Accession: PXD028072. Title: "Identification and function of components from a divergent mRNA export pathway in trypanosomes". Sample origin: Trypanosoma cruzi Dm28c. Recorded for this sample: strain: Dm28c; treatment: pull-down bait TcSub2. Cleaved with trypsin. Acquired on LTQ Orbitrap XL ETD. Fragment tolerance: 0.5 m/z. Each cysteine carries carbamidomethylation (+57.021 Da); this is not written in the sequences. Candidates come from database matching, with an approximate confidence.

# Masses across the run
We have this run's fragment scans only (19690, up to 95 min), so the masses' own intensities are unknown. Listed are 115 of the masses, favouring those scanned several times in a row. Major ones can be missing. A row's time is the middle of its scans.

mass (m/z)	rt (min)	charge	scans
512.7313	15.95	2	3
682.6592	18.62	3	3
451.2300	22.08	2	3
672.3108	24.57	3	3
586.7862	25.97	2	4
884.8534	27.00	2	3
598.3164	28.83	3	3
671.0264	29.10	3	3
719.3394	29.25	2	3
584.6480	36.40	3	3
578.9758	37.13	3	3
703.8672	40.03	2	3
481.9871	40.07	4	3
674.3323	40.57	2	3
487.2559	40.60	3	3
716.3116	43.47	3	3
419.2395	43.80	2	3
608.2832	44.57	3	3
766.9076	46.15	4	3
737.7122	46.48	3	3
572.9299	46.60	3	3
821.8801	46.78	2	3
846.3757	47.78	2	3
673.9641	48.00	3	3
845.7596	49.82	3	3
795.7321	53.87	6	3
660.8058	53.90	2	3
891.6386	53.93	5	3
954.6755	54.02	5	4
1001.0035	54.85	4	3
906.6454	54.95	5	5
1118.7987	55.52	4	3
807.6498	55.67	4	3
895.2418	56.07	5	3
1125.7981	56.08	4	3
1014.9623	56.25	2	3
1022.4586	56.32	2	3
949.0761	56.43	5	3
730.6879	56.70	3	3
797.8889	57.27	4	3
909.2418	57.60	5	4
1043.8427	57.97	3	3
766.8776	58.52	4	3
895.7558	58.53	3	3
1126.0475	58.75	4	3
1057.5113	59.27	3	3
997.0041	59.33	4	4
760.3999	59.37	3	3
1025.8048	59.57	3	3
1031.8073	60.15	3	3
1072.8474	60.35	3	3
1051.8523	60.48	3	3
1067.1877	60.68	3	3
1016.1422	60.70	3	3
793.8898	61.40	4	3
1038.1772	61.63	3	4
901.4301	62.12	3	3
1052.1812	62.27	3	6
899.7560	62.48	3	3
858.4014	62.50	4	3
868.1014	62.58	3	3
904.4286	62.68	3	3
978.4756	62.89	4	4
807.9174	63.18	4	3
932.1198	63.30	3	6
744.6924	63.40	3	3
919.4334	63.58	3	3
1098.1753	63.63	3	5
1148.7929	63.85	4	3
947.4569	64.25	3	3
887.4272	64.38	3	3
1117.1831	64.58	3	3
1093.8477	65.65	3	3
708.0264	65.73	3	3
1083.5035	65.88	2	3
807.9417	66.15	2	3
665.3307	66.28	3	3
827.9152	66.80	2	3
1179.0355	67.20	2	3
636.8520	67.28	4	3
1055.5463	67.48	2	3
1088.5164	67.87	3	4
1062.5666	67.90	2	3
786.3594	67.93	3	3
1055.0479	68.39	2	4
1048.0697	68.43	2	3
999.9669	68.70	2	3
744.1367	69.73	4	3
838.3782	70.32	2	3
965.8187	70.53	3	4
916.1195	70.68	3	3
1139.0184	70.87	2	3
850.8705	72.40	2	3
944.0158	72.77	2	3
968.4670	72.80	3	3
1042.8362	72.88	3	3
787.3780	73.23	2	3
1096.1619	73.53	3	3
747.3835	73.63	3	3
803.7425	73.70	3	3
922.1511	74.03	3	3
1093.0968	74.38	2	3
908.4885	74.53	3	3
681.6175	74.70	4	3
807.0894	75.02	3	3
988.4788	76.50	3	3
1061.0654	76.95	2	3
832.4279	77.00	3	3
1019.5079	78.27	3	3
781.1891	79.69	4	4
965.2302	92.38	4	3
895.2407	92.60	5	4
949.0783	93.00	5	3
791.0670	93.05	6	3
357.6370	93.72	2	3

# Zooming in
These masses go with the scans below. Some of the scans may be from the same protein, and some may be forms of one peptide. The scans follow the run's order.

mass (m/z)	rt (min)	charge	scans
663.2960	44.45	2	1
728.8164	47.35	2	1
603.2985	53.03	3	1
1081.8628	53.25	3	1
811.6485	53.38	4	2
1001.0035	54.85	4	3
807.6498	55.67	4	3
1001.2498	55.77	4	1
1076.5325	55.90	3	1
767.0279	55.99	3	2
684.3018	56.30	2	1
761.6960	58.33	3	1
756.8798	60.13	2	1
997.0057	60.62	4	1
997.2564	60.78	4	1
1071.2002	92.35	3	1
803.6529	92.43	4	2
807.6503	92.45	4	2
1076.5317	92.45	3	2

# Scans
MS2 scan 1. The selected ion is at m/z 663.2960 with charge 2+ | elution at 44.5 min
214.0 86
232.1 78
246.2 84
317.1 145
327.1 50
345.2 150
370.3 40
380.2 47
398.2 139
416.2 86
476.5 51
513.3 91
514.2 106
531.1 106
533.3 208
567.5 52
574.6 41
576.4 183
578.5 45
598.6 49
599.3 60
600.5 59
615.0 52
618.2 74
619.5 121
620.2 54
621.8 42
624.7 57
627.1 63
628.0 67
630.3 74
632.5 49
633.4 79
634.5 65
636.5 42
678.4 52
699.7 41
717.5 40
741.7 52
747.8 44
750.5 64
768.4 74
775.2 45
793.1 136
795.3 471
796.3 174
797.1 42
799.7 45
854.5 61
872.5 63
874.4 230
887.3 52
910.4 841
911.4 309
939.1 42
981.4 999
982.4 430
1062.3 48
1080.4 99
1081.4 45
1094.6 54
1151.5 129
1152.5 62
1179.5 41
Candidates, best first:
* SSGLADFDGDDVK 99%
From: RNA helicase (TCDM_04204, V5B1V6)
Assignments: 246.2 (y(2)) | 533.3 (y(5)) | 795.3 (y(7)) | 910.4 (y(8)) | 981.4 (y(9)) | 1094.6 (y(10)) | 1151.5 (y(11)) | 576.4 (y(11)++) | 232.1 (b(3)) | 345.2 (b(4)) | 416.2 (b(5)) | 531.1 (b(6)) | 678.4 (b(7)) | 1080.4 (b(11)) | 1179.5 (b(12)) | 630.3 (y(6)-H2O) | 214.0 (b(3)-H2O) | 327.1 (b(4)-H2O) | 398.2 (b(5)-H2O) | 513.3 (b(6)-H2O) | 514.2 (b(6)-NH3) | 1062.3 (b(11)-H2O) | 317.1 (a(4)) | 796.3 (y(7) isotope) | 911.4 (y(8) isotope) | 982.4 (y(9) isotope) | 1081.4 (b(11) isotope) | 1152.5 (y(11) isotope)

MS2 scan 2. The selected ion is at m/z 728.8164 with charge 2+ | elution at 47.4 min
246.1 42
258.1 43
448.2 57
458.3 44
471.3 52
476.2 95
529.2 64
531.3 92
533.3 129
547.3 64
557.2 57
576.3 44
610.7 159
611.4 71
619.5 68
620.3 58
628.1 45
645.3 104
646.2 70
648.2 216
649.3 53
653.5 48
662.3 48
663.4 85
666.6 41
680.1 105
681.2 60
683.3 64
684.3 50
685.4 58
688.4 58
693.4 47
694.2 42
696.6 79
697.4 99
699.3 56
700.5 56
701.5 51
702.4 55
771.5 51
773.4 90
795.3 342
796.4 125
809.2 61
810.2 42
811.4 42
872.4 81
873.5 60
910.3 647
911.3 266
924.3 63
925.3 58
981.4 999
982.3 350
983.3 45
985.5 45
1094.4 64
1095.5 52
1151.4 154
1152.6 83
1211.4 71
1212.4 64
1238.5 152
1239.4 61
Against scan 1, this peptide measures about 131.04 Da heavier. Recurring here: that scan's y(2), y(5), y(7), y(8), y(9), y(10), y(11) and y(11)++. Shifted by that mass: scan 1's b(5) to 547.3 (b(6) here), b(6) to 662.3 (b(7) here), b(7) to 809.2 (b(8) here), b(11) to 1211.4 (b(12) here).
Candidates, best first:
* MSSGLADFDGDDVK 99%
From: RNA helicase (TCDM_04204, V5B1V6)
Assignments: 246.1 (y(2)) | 533.3 (y(5)) | 648.2 (y(6)) | 795.3 (y(7)) | 910.3 (y(8)) | 981.4 (y(9)) | 1094.4 (y(10)) | 1151.4 (y(11)) | 576.3 (y(11)++) | 1238.5 (y(12)) | 663.4 (y(13)++) | 547.3 (b(6)) | 662.3 (b(7)) | 809.2 (b(8)) | 924.3 (b(9)) | 1211.4 (b(12)) | 610.7 (y(12)-H2O++) | 529.2 (b(6)-H2O) | 448.2 (a(5)) | 476.2 (y(4) or b(5)) | 649.3 (y(6) isotope) | 796.4 (y(7) isotope) | 911.3 (y(8) isotope) | 982.3 (y(9) isotope) | 1095.5 (y(10) isotope) | 1152.6 (y(11) isotope) | 1212.4 (b(12) isotope) | 1239.4 (y(12) isotope)

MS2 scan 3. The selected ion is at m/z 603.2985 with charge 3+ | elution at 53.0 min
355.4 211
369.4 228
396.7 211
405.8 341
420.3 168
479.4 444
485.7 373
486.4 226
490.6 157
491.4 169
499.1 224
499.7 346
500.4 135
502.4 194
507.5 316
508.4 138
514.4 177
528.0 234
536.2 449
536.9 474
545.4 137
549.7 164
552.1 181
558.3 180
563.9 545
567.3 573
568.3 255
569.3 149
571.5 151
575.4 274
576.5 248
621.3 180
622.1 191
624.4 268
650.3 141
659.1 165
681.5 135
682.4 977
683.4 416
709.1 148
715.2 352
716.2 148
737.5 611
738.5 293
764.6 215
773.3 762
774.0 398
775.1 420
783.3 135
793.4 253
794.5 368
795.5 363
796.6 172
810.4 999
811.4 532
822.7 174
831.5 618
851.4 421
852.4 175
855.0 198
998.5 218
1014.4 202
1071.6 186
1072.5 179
Candidates, best first:
* GTHSAVALGGFQDFCLK 99%
From: RNA helicase (TCDM_04204, V5B1V6)
Assignments: 420.3 (y(3)) | 567.3 (y(4)) | 682.4 (y(5)) | 810.4 (y(6)) | 405.8 (y(6)++) | 479.4 (y(7)++) | 1014.4 (y(8)) | 1071.6 (y(9)) | 536.2 (y(9)++) | 624.4 (b(7)) | 737.5 (b(8)) | 369.4 (b(8)++) | 794.5 (b(9)) | 851.4 (b(10)) | 998.5 (b(11)) | 499.7 (b(11)++) | 563.9 (b(12)++) | 621.3 (b(13)++) | 775.1 (b(15)++) | 831.5 (b(16)++) | 793.4 (y(6)-NH3) | 568.3 (y(4) isotope) | 683.4 (y(5) isotope) | 738.5 (b(8) isotope) | 811.4 (y(6) isotope) | 852.4 (b(10) isotope)

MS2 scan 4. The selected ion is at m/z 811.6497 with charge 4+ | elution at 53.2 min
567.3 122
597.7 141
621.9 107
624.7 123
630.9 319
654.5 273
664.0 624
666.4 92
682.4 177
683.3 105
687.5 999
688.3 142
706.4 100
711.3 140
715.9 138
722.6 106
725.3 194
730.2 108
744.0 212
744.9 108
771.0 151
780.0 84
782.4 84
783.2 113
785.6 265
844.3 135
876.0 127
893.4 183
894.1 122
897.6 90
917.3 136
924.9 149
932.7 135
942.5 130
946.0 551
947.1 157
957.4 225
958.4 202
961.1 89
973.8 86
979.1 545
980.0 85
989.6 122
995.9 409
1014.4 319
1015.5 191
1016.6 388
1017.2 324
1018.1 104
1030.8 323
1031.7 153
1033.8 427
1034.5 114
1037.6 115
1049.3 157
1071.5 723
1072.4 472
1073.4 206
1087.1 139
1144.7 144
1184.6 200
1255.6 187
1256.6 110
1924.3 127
Relative to scan 3, this peptide measures about 1435.70 Da heavier. Shared peaks include scan 3's y(5), y(8) and y(9). Shifted by that mass, divided by the ion's charge: that scan's b(8)++ to 1087.1 (b(22)++ here).
Candidates, best first:
* VPIVSAQPHM[+15.9949]GVGM[+15.9949]GTHSAVALGGFQDFCLK 98%
From: RNA helicase (TCDM_04204, V5B1V6)
Assignments: 682.4 (y(5)) | 957.4 (y(7)) | 1014.4 (y(8)) | 1071.5 (y(9)) | 1184.6 (y(10)) | 1255.6 (y(11)) | 876.0 (y(16)++) | 979.1 (y(28)+++) | 1016.6 (y(29)+++) | 630.9 (b(19)+++) | 664.0 (b(20)+++) | 1030.8 (b(21)++) | 687.5 (b(21)+++) | 1087.1 (b(22)++) | 725.3 (b(22)+++) | 995.9 (b(29)+++) | 893.4 (y(25)+++ or b(27)+++) | 1015.5 (y(8) isotope) | 1072.4 (y(9) isotope) | 1256.6 (y(11) isotope)

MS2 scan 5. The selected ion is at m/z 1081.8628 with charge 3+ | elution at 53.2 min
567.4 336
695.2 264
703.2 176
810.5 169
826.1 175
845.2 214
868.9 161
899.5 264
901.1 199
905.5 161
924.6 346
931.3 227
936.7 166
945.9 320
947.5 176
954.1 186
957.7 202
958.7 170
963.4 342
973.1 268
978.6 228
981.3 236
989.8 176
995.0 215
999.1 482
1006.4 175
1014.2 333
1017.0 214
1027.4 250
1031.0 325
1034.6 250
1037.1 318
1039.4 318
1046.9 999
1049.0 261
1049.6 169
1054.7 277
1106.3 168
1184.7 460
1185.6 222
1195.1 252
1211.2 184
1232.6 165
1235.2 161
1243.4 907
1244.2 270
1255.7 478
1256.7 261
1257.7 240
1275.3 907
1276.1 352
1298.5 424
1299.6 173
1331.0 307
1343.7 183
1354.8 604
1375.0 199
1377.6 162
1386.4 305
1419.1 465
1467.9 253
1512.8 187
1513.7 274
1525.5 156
The same neutral mass as scan 4, at another charge and at about the same time. Shared peaks include scan 4's b(21)++, y(7), y(10) and y(11).
Candidates, best first:
* VPIVSAQPHM[+15.9949]GVGM[+15.9949]GTHSAVALGGFQDFCLK 90%
From: RNA helicase (TCDM_04204, V5B1V6)
Assignments: 810.5 (y(6)) | 957.7 (y(7)) | 1184.7 (y(10)) | 1255.7 (y(11)) | 1354.8 (y(12)) | 1512.8 (y(14)) | 1275.3 (y(24)++) | 1375.0 (y(26)++) | 1467.9 (y(28)++) | 1232.6 (b(12)) | 995.0 (b(20)++) | 1031.0 (b(21)++) | 901.1 (b(18)-H2O++) | 567.4 (y(4) or b(6)) | 945.9 (b(19)++ or y(27)+++) | 1185.6 (y(10) isotope) | 1256.7 (y(11) isotope)

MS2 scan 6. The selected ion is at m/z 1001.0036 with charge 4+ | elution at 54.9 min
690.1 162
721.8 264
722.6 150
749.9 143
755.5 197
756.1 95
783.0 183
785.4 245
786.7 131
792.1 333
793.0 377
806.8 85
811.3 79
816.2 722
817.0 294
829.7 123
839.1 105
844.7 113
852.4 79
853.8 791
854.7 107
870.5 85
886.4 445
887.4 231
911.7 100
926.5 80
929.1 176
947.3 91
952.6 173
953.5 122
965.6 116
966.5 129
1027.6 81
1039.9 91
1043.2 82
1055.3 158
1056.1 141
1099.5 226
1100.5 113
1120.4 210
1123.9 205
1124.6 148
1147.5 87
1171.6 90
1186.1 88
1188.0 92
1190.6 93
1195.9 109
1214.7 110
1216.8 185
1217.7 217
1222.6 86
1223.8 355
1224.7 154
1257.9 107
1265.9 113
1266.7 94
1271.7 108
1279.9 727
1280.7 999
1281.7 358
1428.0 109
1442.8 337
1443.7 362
Candidates, best first:
* SELANAIREN[+0.9840]GFEHPSEVQHQALPQAM[+15.9949]LGADILAQAK 70%
* SELAN[+0.9840]AIRENGFEHPSEVQHQALPQAM[+15.9949]LGADILAQAK 10%
* other 20%
These differ only in where the modification sits.
From: RNA helicase (TCDM_04204, V5B1V6), if the peptide is right
Assignments (first sequence): 829.7 (y(8)) | 886.4 (y(9)) | 1217.7 (y(12)) | 1442.8 (y(14)) | 1216.8 (y(23)++) | 1099.5 (b(10)) | 785.4 (b(14)++) | 1223.8 (b(22)++) | 816.2 (b(22)+++) | 853.8 (b(23)+++) | 966.5 (b(9)-H2O) | 1279.9 (b(23)++ or b(36)-H2O+++) | 887.4 (y(9) isotope) | 1100.5 (b(10) isotope)

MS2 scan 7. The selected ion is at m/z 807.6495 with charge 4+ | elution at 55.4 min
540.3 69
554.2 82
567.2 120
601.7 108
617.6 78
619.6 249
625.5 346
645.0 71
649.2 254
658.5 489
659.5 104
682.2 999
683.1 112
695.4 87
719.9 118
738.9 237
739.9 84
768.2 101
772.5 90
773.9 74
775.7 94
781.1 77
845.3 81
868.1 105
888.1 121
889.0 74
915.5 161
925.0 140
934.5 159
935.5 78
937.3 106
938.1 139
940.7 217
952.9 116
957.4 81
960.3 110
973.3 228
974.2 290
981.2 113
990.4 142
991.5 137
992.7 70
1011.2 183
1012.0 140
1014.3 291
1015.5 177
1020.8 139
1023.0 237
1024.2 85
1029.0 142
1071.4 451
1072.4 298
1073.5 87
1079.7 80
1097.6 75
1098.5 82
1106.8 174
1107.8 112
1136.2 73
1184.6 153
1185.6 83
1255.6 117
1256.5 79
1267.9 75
Against scan 5, this peptide measures about 16.00 Da lighter. The peaks in common include that scan's y(7), y(10) and y(11).
Candidates, best first:
* VPIVSAQPHM[+15.9949]GVGMGTHSAVALGGFQDFCLK 55%
* VPIVSAQPHMGVGM[+15.9949]GTHSAVALGGFQDFCLK 45%
These differ only in where the modification sits.
From: RNA helicase (TCDM_04204, V5B1V6)
Assignments (first sequence): 682.2 (y(5)) | 957.4 (y(7)) | 1014.3 (y(8)) | 1071.4 (y(9)) | 1184.6 (y(10)) | 1255.6 (y(11)) | 695.4 (b(7)) | 625.5 (b(19)+++) | 658.5 (b(20)+++) | 1136.2 (b(24)++) | 567.2 (y(4) or b(6)) | 683.1 (y(5) isotope) | 1015.5 (y(8) isotope) | 1072.4 (y(9) isotope) | 1185.6 (y(10) isotope) | 1256.5 (y(11) isotope)

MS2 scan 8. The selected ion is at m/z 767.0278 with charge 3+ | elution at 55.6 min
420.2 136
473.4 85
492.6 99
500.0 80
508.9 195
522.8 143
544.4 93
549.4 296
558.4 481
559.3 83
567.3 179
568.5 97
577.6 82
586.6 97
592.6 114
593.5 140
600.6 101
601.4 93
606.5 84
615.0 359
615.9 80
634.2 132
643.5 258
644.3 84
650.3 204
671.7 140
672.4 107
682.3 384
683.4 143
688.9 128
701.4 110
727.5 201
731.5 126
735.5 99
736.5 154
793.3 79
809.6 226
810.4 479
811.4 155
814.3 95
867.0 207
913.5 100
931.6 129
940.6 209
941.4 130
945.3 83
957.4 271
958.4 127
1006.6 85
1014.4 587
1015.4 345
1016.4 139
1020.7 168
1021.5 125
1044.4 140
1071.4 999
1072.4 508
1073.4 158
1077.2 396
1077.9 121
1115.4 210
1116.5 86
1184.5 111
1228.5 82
Against scan 5, the neutral mass is about 944.51 Da lighter. The peaks in common include scan 5's y(6), y(7) and y(10). Moved by the same mass, divided by the ion's charge: scan 5's b(20)++ to 522.8 (b(11)++ here), b(21)++ to 558.4 (b(12)++ here).
Candidates, best first:
* MGVGM[+15.9949]GTHSAVALGGFQDFCLK 75%
* M[+15.9949]GVGMGTHSAVALGGFQDFCLK 25%
These differ only in where the modification sits.
From: RNA helicase (TCDM_04204, V5B1V6)
Assignments (first sequence): 420.2 (y(3)) | 567.3 (y(4)) | 682.3 (y(5)) | 810.4 (y(6)) | 957.4 (y(7)) | 1014.4 (y(8)) | 1071.4 (y(9)) | 1184.5 (y(10)) | 1006.6 (y(19)++) | 650.3 (b(7)) | 945.3 (b(10)) | 1044.4 (b(11)) | 522.8 (b(11)++) | 1115.4 (b(12)) | 558.4 (b(12)++) | 1228.5 (b(13)) | 615.0 (b(13)++) | 643.5 (b(14)++) | 809.6 (b(17)++) | 940.6 (b(19)++) | 1077.2 (b(21)++) | 793.3 (y(6)-NH3) | 736.5 (b(16)-H2O++) | 671.7 (b(15)++ or y(19)+++) | 867.0 (b(18)++ or y(16)-H2O++) | 683.4 (y(5) isotope) | 811.4 (y(6) isotope) | 958.4 (y(7) isotope) | 1015.4 (y(8) isotope) | 1072.4 (y(9) isotope) | 1116.5 (b(12) isotope)

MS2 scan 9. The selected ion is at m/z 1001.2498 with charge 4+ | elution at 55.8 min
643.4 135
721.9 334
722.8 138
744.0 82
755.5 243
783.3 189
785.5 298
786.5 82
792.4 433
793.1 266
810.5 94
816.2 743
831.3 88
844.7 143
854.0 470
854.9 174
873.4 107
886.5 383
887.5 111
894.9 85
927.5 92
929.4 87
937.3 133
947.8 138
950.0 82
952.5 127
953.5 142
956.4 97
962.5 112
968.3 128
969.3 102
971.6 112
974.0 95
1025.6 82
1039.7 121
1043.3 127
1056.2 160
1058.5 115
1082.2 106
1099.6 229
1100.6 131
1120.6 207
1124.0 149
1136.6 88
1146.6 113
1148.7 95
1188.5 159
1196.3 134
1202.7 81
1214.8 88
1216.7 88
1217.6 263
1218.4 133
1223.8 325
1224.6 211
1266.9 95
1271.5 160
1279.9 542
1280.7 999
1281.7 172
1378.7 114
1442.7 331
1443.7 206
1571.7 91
Candidates, best first:
* SELANAIREN[+0.9840]GFEHPSEVQHQALPQAM[+15.9949]LGADILAQAK selected as M+1 70%
* SELAN[+0.9840]AIRENGFEHPSEVQHQALPQAM[+15.9949]LGADILAQAK selected as M+1 10%
* other 20%
From: RNA helicase (TCDM_04204, V5B1V6), if the peptide is right
Assignments (first sequence): 643.4 (y(6)) | 886.5 (y(9)) | 1146.6 (y(11)) | 1217.6 (y(12)) | 1442.7 (y(14)) | 721.9 (y(14)++) | 1216.7 (y(23)++) | 968.3 (y(27)+++) | 1099.6 (b(10)) | 785.5 (b(14)++) | 1124.0 (b(20)++) | 792.4 (b(21)+++) | 1223.8 (b(22)++) | 816.2 (b(22)+++) | 1279.9 (b(23)++) | 854.0 (b(23)+++) | 1214.8 (b(22)-H2O++) | 887.5 (y(9) isotope) | 1100.6 (b(10) isotope) | 1218.4 (y(12) isotope) | 1443.7 (y(14) isotope)

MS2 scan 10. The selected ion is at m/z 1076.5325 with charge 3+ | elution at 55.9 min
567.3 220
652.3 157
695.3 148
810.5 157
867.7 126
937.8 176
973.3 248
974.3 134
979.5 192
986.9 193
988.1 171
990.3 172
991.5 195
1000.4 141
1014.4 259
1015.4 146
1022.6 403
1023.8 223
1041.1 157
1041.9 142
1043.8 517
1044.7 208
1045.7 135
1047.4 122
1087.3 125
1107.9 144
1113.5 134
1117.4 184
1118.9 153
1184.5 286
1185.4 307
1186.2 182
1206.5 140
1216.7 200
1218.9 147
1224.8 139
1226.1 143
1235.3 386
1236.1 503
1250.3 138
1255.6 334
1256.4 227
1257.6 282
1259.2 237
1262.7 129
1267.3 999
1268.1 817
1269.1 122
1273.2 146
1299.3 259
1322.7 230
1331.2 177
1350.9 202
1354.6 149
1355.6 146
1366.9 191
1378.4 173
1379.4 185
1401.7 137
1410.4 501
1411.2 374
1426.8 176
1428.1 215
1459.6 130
Against scan 5, the neutral mass is about 15.99 Da lighter. Recurring here: that scan's y(10), y(11) and y(12). Moved by the same mass, divided by the ion's charge: that scan's b(12) to 1216.7, b(20)++ to 986.9, b(21)++ to 1022.6, y(24)++ to 1267.3, y(26)++ to 1366.9.
Candidates, best first:
* VPIVSAQPHMGVGM[+15.9949]GTHSAVALGGFQDFCLK 75%
* VPIVSAQPHM[+15.9949]GVGMGTHSAVALGGFQDFCLK 20%
These differ only in where the modification sits.
From: RNA helicase (TCDM_04204, V5B1V6)
Assignments (first sequence): 1014.4 (y(8)) | 1184.5 (y(10)) | 1255.6 (y(11)) | 1354.6 (y(12)) | 1267.3 (y(24)++) | 1366.9 (y(26)++) | 1410.4 (y(27)++) | 1459.6 (y(28)++) | 1043.8 (y(30)+++) | 695.3 (b(7)) | 1216.7 (b(12)) | 937.8 (b(19)++) | 986.9 (b(20)++) | 1022.6 (b(21)++) | 1107.9 (b(23)++) | 567.3 (y(4) or b(6)) | 1331.2 (y(25)++ or b(27)++) | 1015.4 (y(8) isotope) | 1256.4 (y(11) isotope) | 1355.6 (y(12) isotope)

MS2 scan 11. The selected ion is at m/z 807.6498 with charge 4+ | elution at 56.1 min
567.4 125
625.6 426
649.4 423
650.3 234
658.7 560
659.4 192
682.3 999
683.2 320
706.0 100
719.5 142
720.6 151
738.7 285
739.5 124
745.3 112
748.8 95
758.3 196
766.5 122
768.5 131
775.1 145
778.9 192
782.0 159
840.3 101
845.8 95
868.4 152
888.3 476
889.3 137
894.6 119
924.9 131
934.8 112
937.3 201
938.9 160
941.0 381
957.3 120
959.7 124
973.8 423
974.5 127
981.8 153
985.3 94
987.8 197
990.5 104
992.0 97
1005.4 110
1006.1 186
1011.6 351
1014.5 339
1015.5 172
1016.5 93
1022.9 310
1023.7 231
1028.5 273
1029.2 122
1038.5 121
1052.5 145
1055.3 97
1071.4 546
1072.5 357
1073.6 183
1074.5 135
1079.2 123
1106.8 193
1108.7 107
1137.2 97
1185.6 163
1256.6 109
Against scan 4, the neutral mass is about 16.00 Da lighter. The peaks in common include that scan's y(5), y(7), y(8) and y(9). Shifted by that mass, divided by the ion's charge: scan 4's b(19)+++ to 625.6, b(20)+++ to 658.7, b(21)++ to 1022.9, b(22)++ to 1079.2, y(28)+++ to 973.8.
Candidates, best first:
* VPIVSAQPHMGVGM[+15.9949]GTHSAVALGGFQDFCLK 65%
* VPIVSAQPHM[+15.9949]GVGMGTHSAVALGGFQDFCLK 25%
These differ only in where the modification sits.
From: RNA helicase (TCDM_04204, V5B1V6)
Assignments (first sequence): 682.3 (y(5)) | 957.3 (y(7)) | 1014.5 (y(8)) | 1071.4 (y(9)) | 973.8 (y(28)+++) | 1011.6 (y(29)+++) | 625.6 (b(19)+++) | 658.7 (b(20)+++) | 1022.9 (b(21)++) | 1079.2 (b(22)++) | 567.4 (y(4) or b(6)) | 683.2 (y(5) isotope) | 1015.5 (y(8) isotope) | 1072.5 (y(9) isotope)

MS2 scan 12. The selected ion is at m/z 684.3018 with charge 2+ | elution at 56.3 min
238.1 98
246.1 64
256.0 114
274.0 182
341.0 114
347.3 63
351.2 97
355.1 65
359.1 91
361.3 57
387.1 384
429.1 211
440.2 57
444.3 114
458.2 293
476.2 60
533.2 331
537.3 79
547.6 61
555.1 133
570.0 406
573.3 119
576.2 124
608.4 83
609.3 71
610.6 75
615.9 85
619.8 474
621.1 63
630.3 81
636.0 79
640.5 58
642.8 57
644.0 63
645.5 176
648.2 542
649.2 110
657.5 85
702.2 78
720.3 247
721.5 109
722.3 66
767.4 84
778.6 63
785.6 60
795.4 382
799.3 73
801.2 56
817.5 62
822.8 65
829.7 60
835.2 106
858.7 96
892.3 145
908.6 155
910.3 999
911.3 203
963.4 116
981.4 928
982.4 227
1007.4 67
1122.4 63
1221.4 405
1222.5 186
Relative to scan 1, this peptide measures about 42.01 Da heavier. Recurring here: scan 1's y(5), y(7), y(8), y(9) and y(11)++. Shifted by that mass: scan 1's b(3) to 274.0, b(4) to 387.1, b(5) to 458.2, b(6) to 573.3, b(7) to 720.3.
Candidates, best first:
* [+42.0106]-SSGLADFDGDDVK 99%
From: RNA helicase (TCDM_04204, V5B1V6)
Assignments: 361.3 (y(3)) | 476.2 (y(4)) | 533.2 (y(5)) | 648.2 (y(6)) | 795.4 (y(7)) | 910.3 (y(8)) | 981.4 (y(9)) | 547.6 (y(10)++) | 576.2 (y(11)++) | 619.8 (y(12)++) | 274.0 (b(3)) | 387.1 (b(4)) | 458.2 (b(5)) | 573.3 (b(6)) | 720.3 (b(7)) | 835.2 (b(8)) | 892.3 (b(9)) | 1007.4 (b(10)) | 1122.4 (b(11)) | 1221.4 (b(12)) | 630.3 (y(6)-H2O) | 963.4 (y(9)-H2O) | 256.0 (b(3)-H2O) | 440.2 (b(5)-H2O) | 555.1 (b(6)-H2O) | 702.2 (b(7)-H2O) | 359.1 (a(4)) | 649.2 (y(6) isotope) | 721.5 (b(7) isotope) | 911.3 (y(8) isotope) | 982.4 (y(9) isotope) | 1222.5 (b(12) isotope)

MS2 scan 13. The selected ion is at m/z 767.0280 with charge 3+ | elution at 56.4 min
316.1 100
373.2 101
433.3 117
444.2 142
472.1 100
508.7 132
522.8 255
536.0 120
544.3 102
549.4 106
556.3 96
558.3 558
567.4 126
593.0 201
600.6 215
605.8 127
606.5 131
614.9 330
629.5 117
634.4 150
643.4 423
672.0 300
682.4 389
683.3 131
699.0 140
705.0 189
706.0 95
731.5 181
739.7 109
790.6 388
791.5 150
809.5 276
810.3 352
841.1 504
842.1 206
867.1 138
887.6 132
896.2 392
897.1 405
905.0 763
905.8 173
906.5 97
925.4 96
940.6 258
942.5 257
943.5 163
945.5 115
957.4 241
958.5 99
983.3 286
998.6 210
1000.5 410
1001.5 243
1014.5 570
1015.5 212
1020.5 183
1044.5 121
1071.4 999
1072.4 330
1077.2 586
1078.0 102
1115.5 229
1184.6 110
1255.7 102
Against scan 5, this peptide measures about 944.50 Da lighter. The peaks in common include scan 5's y(6), y(7), y(10) and y(11). Shifted by that mass, divided by the ion's charge: scan 5's b(20)++ to 522.8 (b(11)++ here), b(21)++ to 558.3 (b(12)++ here).
Candidates, best first:
* M[+15.9949]GVGMGTHSAVALGGFQDFCLK 80%
* MGVGM[+15.9949]GTHSAVALGGFQDFCLK 20%
These differ only in where the modification sits.
From: RNA helicase (TCDM_04204, V5B1V6)
Assignments (first sequence): 567.4 (y(4)) | 682.4 (y(5)) | 810.3 (y(6)) | 957.4 (y(7)) | 1014.5 (y(8)) | 1071.4 (y(9)) | 1184.6 (y(10)) | 593.0 (y(10)++) | 1255.7 (y(11)) | 998.6 (y(19)++) | 945.5 (b(10)) | 1044.5 (b(11)) | 522.8 (b(11)++) | 1115.5 (b(12)) | 558.3 (b(12)++) | 614.9 (b(13)++) | 643.4 (b(14)++) | 672.0 (b(15)++) | 809.5 (b(17)++) | 940.6 (b(19)++) | 1020.5 (b(20)++) | 1077.2 (b(21)++) | 605.8 (b(13)-H2O++) | 634.4 (b(14)-H2O++) | 867.1 (b(18)++ or y(16)-H2O++) | 683.3 (y(5) isotope) | 958.5 (y(7) isotope) | 1015.5 (y(8) isotope) | 1072.4 (y(9) isotope)

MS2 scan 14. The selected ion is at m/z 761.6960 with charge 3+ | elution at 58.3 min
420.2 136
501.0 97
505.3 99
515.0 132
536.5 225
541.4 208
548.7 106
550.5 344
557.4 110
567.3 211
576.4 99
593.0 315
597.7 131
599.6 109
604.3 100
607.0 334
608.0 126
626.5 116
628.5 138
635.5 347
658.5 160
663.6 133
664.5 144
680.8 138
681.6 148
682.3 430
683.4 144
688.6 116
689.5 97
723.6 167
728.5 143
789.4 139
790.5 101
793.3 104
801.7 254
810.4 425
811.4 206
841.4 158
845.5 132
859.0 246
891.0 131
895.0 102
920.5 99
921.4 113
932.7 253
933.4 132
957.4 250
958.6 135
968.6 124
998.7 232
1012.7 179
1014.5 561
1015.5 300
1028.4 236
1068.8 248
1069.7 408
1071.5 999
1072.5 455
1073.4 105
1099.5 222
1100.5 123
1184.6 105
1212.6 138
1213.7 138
Against scan 3, the neutral mass is about 475.19 Da heavier. The peaks in common include scan 3's y(3), y(4), y(5), y(6), y(8) and y(9). Shifted by that mass, divided by the ion's charge: scan 3's b(7) to 1099.5 (b(12) here), b(8) to 1212.6 (b(13) here), b(8)++ to 607.0 (b(13)++ here), b(12)++ to 801.7 (b(17)++ here), b(13)++ to 859.0 (b(18)++ here).
Candidates, best first:
* MGVGMGTHSAVALGGFQDFCLK 99%
From: RNA helicase (TCDM_04204, V5B1V6)
Assignments: 420.2 (y(3)) | 567.3 (y(4)) | 682.3 (y(5)) | 810.4 (y(6)) | 957.4 (y(7)) | 1014.5 (y(8)) | 1071.5 (y(9)) | 1184.6 (y(10)) | 593.0 (y(10)++) | 628.5 (y(11)++) | 998.7 (y(19)++) | 1028.4 (b(11)) | 515.0 (b(11)++) | 1099.5 (b(12)) | 550.5 (b(12)++) | 1212.6 (b(13)) | 607.0 (b(13)++) | 635.5 (b(14)++) | 801.7 (b(17)++) | 859.0 (b(18)++) | 932.7 (b(19)++) | 1012.7 (b(20)++) | 793.3 (y(6)-NH3) | 541.4 (b(12)-H2O++) | 683.4 (y(5) isotope) | 811.4 (y(6) isotope) | 958.6 (y(7) isotope) | 1015.5 (y(8) isotope) | 1072.5 (y(9) isotope) | 1100.5 (b(12) isotope)

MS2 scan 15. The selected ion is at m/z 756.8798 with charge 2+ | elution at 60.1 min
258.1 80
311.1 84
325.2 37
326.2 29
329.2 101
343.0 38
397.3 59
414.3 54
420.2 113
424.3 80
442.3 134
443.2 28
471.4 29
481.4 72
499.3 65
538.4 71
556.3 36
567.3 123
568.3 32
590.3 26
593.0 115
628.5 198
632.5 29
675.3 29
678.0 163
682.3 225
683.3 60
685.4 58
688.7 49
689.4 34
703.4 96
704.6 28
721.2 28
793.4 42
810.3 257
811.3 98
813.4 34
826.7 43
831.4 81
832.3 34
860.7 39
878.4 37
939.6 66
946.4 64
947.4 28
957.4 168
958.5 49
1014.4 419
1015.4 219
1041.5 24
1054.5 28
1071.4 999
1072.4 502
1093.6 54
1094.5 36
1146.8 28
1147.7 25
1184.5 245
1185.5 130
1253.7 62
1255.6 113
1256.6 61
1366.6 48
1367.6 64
Relative to scan 3, this peptide measures about 295.13 Da lighter. The peaks in common include that scan's y(3), y(4), y(5), y(6), y(8) and y(9). Moved by the same mass: that scan's b(7) to 329.2 (b(4) here), b(8) to 442.3 (b(5) here), b(9) to 499.3 (b(6) here), b(10) to 556.3 (b(7) here), b(11) to 703.4 (b(8) here).
Candidates, best first:
* SAVALGGFQDFCLK 99%
From: RNA helicase (TCDM_04204, V5B1V6)
Assignments: 420.2 (y(3)) | 567.3 (y(4)) | 682.3 (y(5)) | 810.3 (y(6)) | 957.4 (y(7)) | 1014.4 (y(8)) | 1071.4 (y(9)) | 1184.5 (y(10)) | 593.0 (y(10)++) | 1255.6 (y(11)) | 628.5 (y(11)++) | 678.0 (y(12)++) | 258.1 (b(3)) | 329.2 (b(4)) | 442.3 (b(5)) | 499.3 (b(6)) | 556.3 (b(7)) | 703.4 (b(8)) | 831.4 (b(9)) | 946.4 (b(10)) | 1093.6 (b(11)) | 1253.7 (b(12)) | 1366.6 (b(13)) | 793.4 (y(6)-NH3) | 1054.5 (y(9)-NH3) | 311.1 (b(4)-H2O) | 424.3 (b(5)-H2O) | 481.4 (b(6)-H2O) | 538.4 (b(7)-H2O) | 685.4 (b(8)-H2O) | 813.4 (b(9)-H2O) | 414.3 (a(5)) | 471.4 (a(6)) | 675.3 (a(8)) | 443.2 (b(5) isotope) | 568.3 (y(4) isotope) | 683.3 (y(5) isotope) | 704.6 (b(8) isotope) | 811.3 (y(6) isotope) | 832.3 (b(9) isotope) | 947.4 (b(10) isotope) | 958.5 (y(7) isotope) | 1015.4 (y(8) isotope) | 1072.4 (y(9) isotope) | 1094.5 (b(11) isotope) | 1185.5 (y(10) isotope) | 1256.6 (y(11) isotope)

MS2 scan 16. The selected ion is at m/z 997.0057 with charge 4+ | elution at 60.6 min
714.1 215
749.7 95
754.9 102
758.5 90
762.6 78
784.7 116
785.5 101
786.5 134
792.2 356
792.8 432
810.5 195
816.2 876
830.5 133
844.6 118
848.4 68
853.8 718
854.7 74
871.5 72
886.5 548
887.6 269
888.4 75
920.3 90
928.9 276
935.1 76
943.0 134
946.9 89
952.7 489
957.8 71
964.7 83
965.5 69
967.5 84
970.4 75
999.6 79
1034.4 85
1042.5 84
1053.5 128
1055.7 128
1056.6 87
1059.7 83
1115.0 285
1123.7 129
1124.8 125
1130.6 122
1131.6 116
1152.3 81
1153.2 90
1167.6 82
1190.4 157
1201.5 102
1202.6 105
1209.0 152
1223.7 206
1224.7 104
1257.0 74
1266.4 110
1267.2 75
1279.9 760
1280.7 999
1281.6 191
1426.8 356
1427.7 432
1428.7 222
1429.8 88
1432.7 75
Candidates, best first:
* SELANAIREN[+0.9840]GFEHPSEVQHQALPQAMLGADILAQAK 40%
* SELANAIRENGFEHPSEVQHQALPQAMLGADILAQAK selected as M+1 40%
* SELAN[+0.9840]AIRENGFEHPSEVQHQALPQAMLGADILAQAK 5%
* other 15%
The extra dalton could be deamidation or an isotope peak.
From: RNA helicase (TCDM_04204, V5B1V6)
Assignments (first sequence): 758.5 (y(7)) | 886.5 (y(9)) | 999.6 (y(10)) | 1130.6 (y(11)) | 1201.5 (y(12)) | 1426.8 (y(14)) | 714.1 (y(14)++) | 1209.0 (y(23)++) | 1432.7 (b(13)) | 1055.7 (b(19)++) | 792.8 (b(21)+++) | 1223.7 (b(22)++) | 816.2 (b(22)+++) | 1279.9 (b(23)++) | 853.8 (b(23)+++) | 952.7 (b(26)+++) | 967.5 (b(9)-NH3) | 1115.0 (b(20)-H2O++ or b(31)+++) | 887.6 (y(9) isotope)

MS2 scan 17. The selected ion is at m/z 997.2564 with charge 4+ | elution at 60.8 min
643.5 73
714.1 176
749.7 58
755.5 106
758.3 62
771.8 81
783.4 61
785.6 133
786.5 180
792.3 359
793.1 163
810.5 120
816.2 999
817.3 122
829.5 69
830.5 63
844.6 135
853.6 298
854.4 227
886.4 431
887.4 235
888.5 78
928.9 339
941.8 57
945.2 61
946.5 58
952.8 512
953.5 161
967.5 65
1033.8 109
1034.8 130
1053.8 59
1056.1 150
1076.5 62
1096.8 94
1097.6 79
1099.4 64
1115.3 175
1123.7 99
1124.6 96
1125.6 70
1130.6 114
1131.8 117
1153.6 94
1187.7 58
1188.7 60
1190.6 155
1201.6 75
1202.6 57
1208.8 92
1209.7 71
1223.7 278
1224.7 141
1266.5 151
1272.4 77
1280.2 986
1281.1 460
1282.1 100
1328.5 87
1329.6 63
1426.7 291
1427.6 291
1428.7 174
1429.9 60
Candidates, best first:
* SELANAIREN[+0.9840]GFEHPSEVQHQALPQAMLGADILAQAK selected as M+1 70%
* SELAN[+0.9840]AIRENGFEHPSEVQHQALPQAMLGADILAQAK selected as M+1 10%
* SELANAIRENGFEHPSEVQHQALPQAMLGADILAQAK selected as M+2 5%
The extra dalton could be deamidation or an isotope peak.
From: RNA helicase (TCDM_04204, V5B1V6)
Assignments (first sequence): 643.5 (y(6)) | 758.3 (y(7)) | 829.5 (y(8)) | 886.4 (y(9)) | 1130.6 (y(11)) | 1201.6 (y(12)) | 1426.7 (y(14)) | 714.1 (y(14)++) | 1208.8 (y(23)++) | 1099.4 (b(10)) | 785.6 (b(14)++) | 792.3 (b(21)+++) | 1223.7 (b(22)++) | 816.2 (b(22)+++) | 1280.2 (b(23)++) | 1328.5 (b(24)++) | 928.9 (b(25)+++) | 952.8 (b(26)+++) | 1190.6 (b(33)+++) | 967.5 (b(9)-NH3) | 887.4 (y(9) isotope) | 1202.6 (y(12) isotope)

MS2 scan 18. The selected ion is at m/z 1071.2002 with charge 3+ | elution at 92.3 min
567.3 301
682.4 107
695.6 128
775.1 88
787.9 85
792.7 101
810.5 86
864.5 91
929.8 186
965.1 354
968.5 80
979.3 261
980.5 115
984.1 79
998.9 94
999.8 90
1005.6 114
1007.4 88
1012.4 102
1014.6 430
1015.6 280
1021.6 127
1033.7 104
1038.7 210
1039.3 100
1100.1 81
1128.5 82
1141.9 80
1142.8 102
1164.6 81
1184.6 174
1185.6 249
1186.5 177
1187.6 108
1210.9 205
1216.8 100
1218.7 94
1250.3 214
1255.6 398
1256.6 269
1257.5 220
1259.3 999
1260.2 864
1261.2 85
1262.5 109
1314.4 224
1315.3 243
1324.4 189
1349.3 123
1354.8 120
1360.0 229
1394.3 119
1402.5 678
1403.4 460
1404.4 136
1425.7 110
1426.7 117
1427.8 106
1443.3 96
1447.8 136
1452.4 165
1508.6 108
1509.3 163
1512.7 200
Compared with scan 5, this peptide measures about 31.99 Da lighter. Shared peaks include that scan's y(6), y(10), y(11), y(12) and y(14). Moved by the same mass, divided by the ion's charge: scan 5's y(24)++ to 1259.3.
Candidates, best first:
* VPIVSAQPHMGVGMGTHSAVALGGFQDFCLK 99%
From: RNA helicase (TCDM_04204, V5B1V6)
Assignments: 682.4 (y(5)) | 810.5 (y(6)) | 1184.6 (y(10)) | 1255.6 (y(11)) | 1354.8 (y(12)) | 1425.7 (y(13)) | 1512.7 (y(14)) | 998.9 (y(19)++) | 1141.9 (y(22)++) | 1210.9 (y(23)++) | 1259.3 (y(24)++) | 1402.5 (y(27)++) | 968.5 (y(28)+++) | 1508.6 (y(29)++) | 695.6 (b(7)) | 1216.8 (b(12)) | 1100.1 (b(23)++) | 567.3 (y(4) or b(6)) | 929.8 (b(19)++ or b(9)) | 1014.6 (y(8) or b(21)++) | 1314.4 (b(27)-H2O++ or y(25)-H2O++) | 1256.6 (y(11) isotope) | 1426.7 (y(13) isotope)

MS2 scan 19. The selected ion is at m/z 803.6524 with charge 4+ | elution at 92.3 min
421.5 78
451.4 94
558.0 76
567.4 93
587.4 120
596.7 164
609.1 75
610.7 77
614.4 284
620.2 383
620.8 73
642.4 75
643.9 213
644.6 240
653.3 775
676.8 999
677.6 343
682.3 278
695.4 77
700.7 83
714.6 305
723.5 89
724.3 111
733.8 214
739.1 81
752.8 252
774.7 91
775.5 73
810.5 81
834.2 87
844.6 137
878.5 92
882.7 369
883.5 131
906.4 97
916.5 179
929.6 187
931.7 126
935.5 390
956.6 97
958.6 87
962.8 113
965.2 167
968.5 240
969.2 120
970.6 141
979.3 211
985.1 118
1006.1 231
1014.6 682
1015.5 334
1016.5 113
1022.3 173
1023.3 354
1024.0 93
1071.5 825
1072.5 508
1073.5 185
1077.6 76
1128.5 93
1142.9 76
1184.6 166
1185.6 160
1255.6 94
Same neutral mass as scan 18, at another charge and at about the same time. Recurring here: that scan's b(7), y(5), y(6), y(10), y(11) and y(28)+++.
Candidates, best first:
* VPIVSAQPHMGVGMGTHSAVALGGFQDFCLK 99%
From: RNA helicase (TCDM_04204, V5B1V6)
Assignments: 682.3 (y(5)) | 810.5 (y(6)) | 1071.5 (y(9)) | 1184.6 (y(10)) | 1255.6 (y(11)) | 906.4 (y(26)+++) | 935.5 (y(27)+++) | 968.5 (y(28)+++) | 695.4 (b(7)) | 609.1 (b(12)++) | 620.2 (b(19)+++) | 979.3 (b(20)++) | 653.3 (b(20)+++) | 676.8 (b(21)+++) | 714.6 (b(22)+++) | 1128.5 (b(24)++) | 931.7 (b(28)+++) | 985.1 (b(29)+++) | 567.4 (y(4) or b(6)) | 882.7 (y(25)+++ or b(27)+++) | 929.6 (b(9) or b(19)++) | 1014.6 (y(8) or b(21)++) | 1072.5 (y(9) isotope)

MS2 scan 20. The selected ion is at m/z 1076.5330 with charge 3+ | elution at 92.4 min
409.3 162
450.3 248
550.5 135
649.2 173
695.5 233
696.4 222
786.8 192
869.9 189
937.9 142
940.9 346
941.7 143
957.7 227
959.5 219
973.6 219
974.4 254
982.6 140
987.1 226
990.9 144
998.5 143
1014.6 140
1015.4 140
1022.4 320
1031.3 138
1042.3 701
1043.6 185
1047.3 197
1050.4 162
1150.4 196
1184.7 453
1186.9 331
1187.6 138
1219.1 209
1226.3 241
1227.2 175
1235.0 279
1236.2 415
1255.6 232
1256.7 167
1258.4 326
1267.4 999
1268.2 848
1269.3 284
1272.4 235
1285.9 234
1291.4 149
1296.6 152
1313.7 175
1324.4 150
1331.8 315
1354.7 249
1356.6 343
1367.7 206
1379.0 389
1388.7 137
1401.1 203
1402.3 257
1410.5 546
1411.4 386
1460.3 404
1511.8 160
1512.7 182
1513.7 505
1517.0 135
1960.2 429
Against scan 5, this peptide measures about 15.99 Da lighter. Shared peaks include that scan's y(10), y(11), y(12) and y(14). Shifted by that mass, divided by the ion's charge: that scan's b(20)++ to 987.1, y(24)++ to 1267.4.
Candidates, best first:
* VPIVSAQPHM[+15.9949]GVGMGTHSAVALGGFQDFCLK 75%
* VPIVSAQPHMGVGM[+15.9949]GTHSAVALGGFQDFCLK 10%
These differ only in where the modification sits.
From: RNA helicase (TCDM_04204, V5B1V6)
Assignments (first sequence): 1014.6 (y(8)) | 1184.7 (y(10)) | 1255.6 (y(11)) | 1354.7 (y(12)) | 1512.7 (y(14)) | 998.5 (y(19)++) | 1150.4 (y(22)++) | 1267.4 (y(24)++) | 1410.5 (y(27)++) | 940.9 (y(27)+++) | 973.6 (y(28)+++) | 1043.6 (y(30)+++) | 409.3 (b(4)) | 695.5 (b(7)) | 937.9 (b(19)++) | 987.1 (b(20)++) | 1022.4 (b(21)++) | 1401.1 (y(27)-H2O++) | 1256.7 (y(11) isotope)

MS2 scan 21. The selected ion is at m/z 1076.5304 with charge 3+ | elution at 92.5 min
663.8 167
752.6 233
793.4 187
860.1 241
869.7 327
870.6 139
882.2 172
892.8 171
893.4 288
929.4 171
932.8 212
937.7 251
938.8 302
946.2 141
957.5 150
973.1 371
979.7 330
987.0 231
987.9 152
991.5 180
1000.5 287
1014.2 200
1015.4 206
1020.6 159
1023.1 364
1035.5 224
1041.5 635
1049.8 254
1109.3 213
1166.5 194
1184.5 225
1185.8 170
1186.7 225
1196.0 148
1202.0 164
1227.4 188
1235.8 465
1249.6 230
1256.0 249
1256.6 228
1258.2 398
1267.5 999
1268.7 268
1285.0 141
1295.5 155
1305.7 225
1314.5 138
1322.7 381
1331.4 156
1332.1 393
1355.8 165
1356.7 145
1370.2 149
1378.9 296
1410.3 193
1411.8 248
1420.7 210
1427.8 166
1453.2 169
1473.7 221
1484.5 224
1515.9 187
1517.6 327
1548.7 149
Candidates, best first:
* VPIVSAQPHM[+15.9949]GVGMGTHSAVALGGFQDFCLK 45%
* VPIVSAQPHMGVGM[+15.9949]GTHSAVALGGFQDFCLK 45%
These differ only in where the modification sits.
From: RNA helicase (TCDM_04204, V5B1V6)
Assignments (first sequence): 957.5 (y(7)) | 1184.5 (y(10)) | 1267.5 (y(24)++) | 1410.3 (y(27)++) | 929.4 (b(9)) | 1420.7 (b(14)) | 937.7 (b(19)++) | 987.0 (b(20)++) | 793.4 (y(6)-NH3) | 1166.5 (y(10)-H2O) | 1331.4 (y(25)++ or b(27)++)

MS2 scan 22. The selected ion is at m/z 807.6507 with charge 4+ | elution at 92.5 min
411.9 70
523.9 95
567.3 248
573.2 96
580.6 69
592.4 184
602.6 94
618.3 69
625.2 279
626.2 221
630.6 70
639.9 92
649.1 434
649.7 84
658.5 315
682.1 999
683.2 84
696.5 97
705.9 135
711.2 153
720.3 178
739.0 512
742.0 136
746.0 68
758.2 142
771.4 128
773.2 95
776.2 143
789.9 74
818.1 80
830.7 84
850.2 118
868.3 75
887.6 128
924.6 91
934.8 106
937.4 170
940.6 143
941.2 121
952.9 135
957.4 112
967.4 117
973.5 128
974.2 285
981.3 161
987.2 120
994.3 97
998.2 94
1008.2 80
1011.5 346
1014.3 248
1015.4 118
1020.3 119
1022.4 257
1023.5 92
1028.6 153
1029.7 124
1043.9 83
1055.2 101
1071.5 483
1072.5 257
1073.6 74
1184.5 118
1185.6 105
Compared with scan 5, the neutral mass is about 15.99 Da lighter. Recurring here: that scan's y(7) and y(10). Moved by the same mass, divided by the ion's charge: that scan's b(20)++ to 987.2.
Candidates, best first:
* VPIVSAQPHM[+15.9949]GVGMGTHSAVALGGFQDFCLK 65%
* VPIVSAQPHMGVGM[+15.9949]GTHSAVALGGFQDFCLK 30%
These differ only in where the modification sits.
From: RNA helicase (TCDM_04204, V5B1V6)
Assignments (first sequence): 957.4 (y(7)) | 1014.3 (y(8)) | 1071.5 (y(9)) | 1184.5 (y(10)) | 1011.5 (y(29)+++) | 789.9 (b(16)++) | 937.4 (b(19)++) | 987.2 (b(20)++) | 658.5 (b(20)+++) | 1022.4 (b(21)++) | 567.3 (y(4) or b(6)) | 682.1 (y(5) or b(21)+++) | 739.0 (b(23)+++ or b(15)++) | 1015.4 (y(8) isotope) | 1072.5 (y(9) isotope) | 1185.6 (y(10) isotope)

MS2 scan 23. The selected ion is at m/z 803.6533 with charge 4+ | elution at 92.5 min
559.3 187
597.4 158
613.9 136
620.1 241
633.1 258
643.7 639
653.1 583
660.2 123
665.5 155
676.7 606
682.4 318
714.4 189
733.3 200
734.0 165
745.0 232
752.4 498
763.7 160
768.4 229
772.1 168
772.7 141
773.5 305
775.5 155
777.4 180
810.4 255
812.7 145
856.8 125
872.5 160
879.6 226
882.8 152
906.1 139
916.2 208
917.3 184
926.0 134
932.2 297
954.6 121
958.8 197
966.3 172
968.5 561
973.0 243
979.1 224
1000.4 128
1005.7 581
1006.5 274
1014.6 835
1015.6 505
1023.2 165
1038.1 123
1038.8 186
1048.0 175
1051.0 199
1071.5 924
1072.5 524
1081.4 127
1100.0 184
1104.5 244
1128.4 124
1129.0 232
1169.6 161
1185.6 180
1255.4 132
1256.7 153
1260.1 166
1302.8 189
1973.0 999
Same precursor as scan 19 and at about the same time. The peaks in common include that scan's b(20)++, b(20)+++, b(24)++, y(5), y(6), y(9) and y(28)+++.
Candidates, best first:
* VPIVSAQPHMGVGMGTHSAVALGGFQDFCLK 90%
From: RNA helicase (TCDM_04204, V5B1V6)
Assignments: 682.4 (y(5)) | 810.4 (y(6)) | 1071.5 (y(9)) | 1048.0 (y(20)++) | 968.5 (y(28)+++) | 559.3 (b(11)++) | 979.1 (b(20)++) | 653.1 (b(20)+++) | 1100.0 (b(23)++) | 1128.4 (b(24)++) | 752.4 (b(24)+++) | 775.5 (b(8)-NH3) | 1005.7 (b(21)-H2O++) | 882.8 (y(25)+++ or b(27)+++) | 1014.6 (y(8) or b(21)++) | 1256.7 (b(13)-NH3 or b(26)-H2O++) | 1072.5 (y(9) isotope)

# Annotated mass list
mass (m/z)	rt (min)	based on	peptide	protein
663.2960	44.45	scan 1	SSGLADFDGDDVK	RNA helicase (V5B1V6)
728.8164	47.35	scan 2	MSSGLADFDGDDVK	RNA helicase (V5B1V6)
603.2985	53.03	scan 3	GTHSAVALGGFQDFCLK	RNA helicase (V5B1V6)
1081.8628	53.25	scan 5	VPIVSAQPHM[+15.9949]GVGM[+15.9949]GTHSAVALGGFQDFCLK	RNA helicase (V5B1V6)
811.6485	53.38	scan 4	VPIVSAQPHM[+15.9949]GVGM[+15.9949]GTHSAVALGGFQDFCLK	RNA helicase (V5B1V6)
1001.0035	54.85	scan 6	SELANAIREN[+0.9840]GFEHPSEVQHQALPQAM[+15.9949]LGADILAQAK (uncertain)	RNA helicase (V5B1V6), if the peptide is right
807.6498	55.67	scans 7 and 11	VPIVSAQPHMGVGM[+15.9949]GTHSAVALGGFQDFCLK (site uncertain)	RNA helicase (V5B1V6)
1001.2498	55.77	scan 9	SELANAIREN[+0.9840]GFEHPSEVQHQALPQAM[+15.9949]LGADILAQAK selected as M+1 (uncertain)	RNA helicase (V5B1V6), if the peptide is right
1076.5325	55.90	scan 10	VPIVSAQPHMGVGM[+15.9949]GTHSAVALGGFQDFCLK (site uncertain)	RNA helicase (V5B1V6)
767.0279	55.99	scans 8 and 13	M[+15.9949]GVGMGTHSAVALGGFQDFCLK (site uncertain)	RNA helicase (V5B1V6)
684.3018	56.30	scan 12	[+42.0106]-SSGLADFDGDDVK	RNA helicase (V5B1V6)
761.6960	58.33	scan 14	MGVGMGTHSAVALGGFQDFCLK	RNA helicase (V5B1V6)
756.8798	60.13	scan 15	SAVALGGFQDFCLK	RNA helicase (V5B1V6)
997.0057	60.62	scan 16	SELANAIREN[+0.9840]GFEHPSEVQHQALPQAMLGADILAQAK (uncertain)	RNA helicase (V5B1V6)
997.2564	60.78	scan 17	SELANAIREN[+0.9840]GFEHPSEVQHQALPQAMLGADILAQAK selected as M+1 (uncertain)	RNA helicase (V5B1V6)
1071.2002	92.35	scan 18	VPIVSAQPHMGVGMGTHSAVALGGFQDFCLK	RNA helicase (V5B1V6)
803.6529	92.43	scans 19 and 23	VPIVSAQPHMGVGMGTHSAVALGGFQDFCLK	RNA helicase (V5B1V6)
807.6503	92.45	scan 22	VPIVSAQPHM[+15.9949]GVGMGTHSAVALGGFQDFCLK (site uncertain)	RNA helicase (V5B1V6)
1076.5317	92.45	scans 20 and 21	VPIVSAQPHM[+15.9949]GVGMGTHSAVALGGFQDFCLK (site uncertain)	RNA helicase (V5B1V6)

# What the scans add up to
- Scans 1, 2, 3, 4, 5, 7, 8, 10, 11, 12, 13, 14, 15, 16, 17, 18, 19, 20, 21, 22 and 23: 7 peptides of RNA helicase (TCDM_04204, V5B1V6). These scans cover residues 1-82 of its 436 residues. Scans 6 and 9 may belong here too.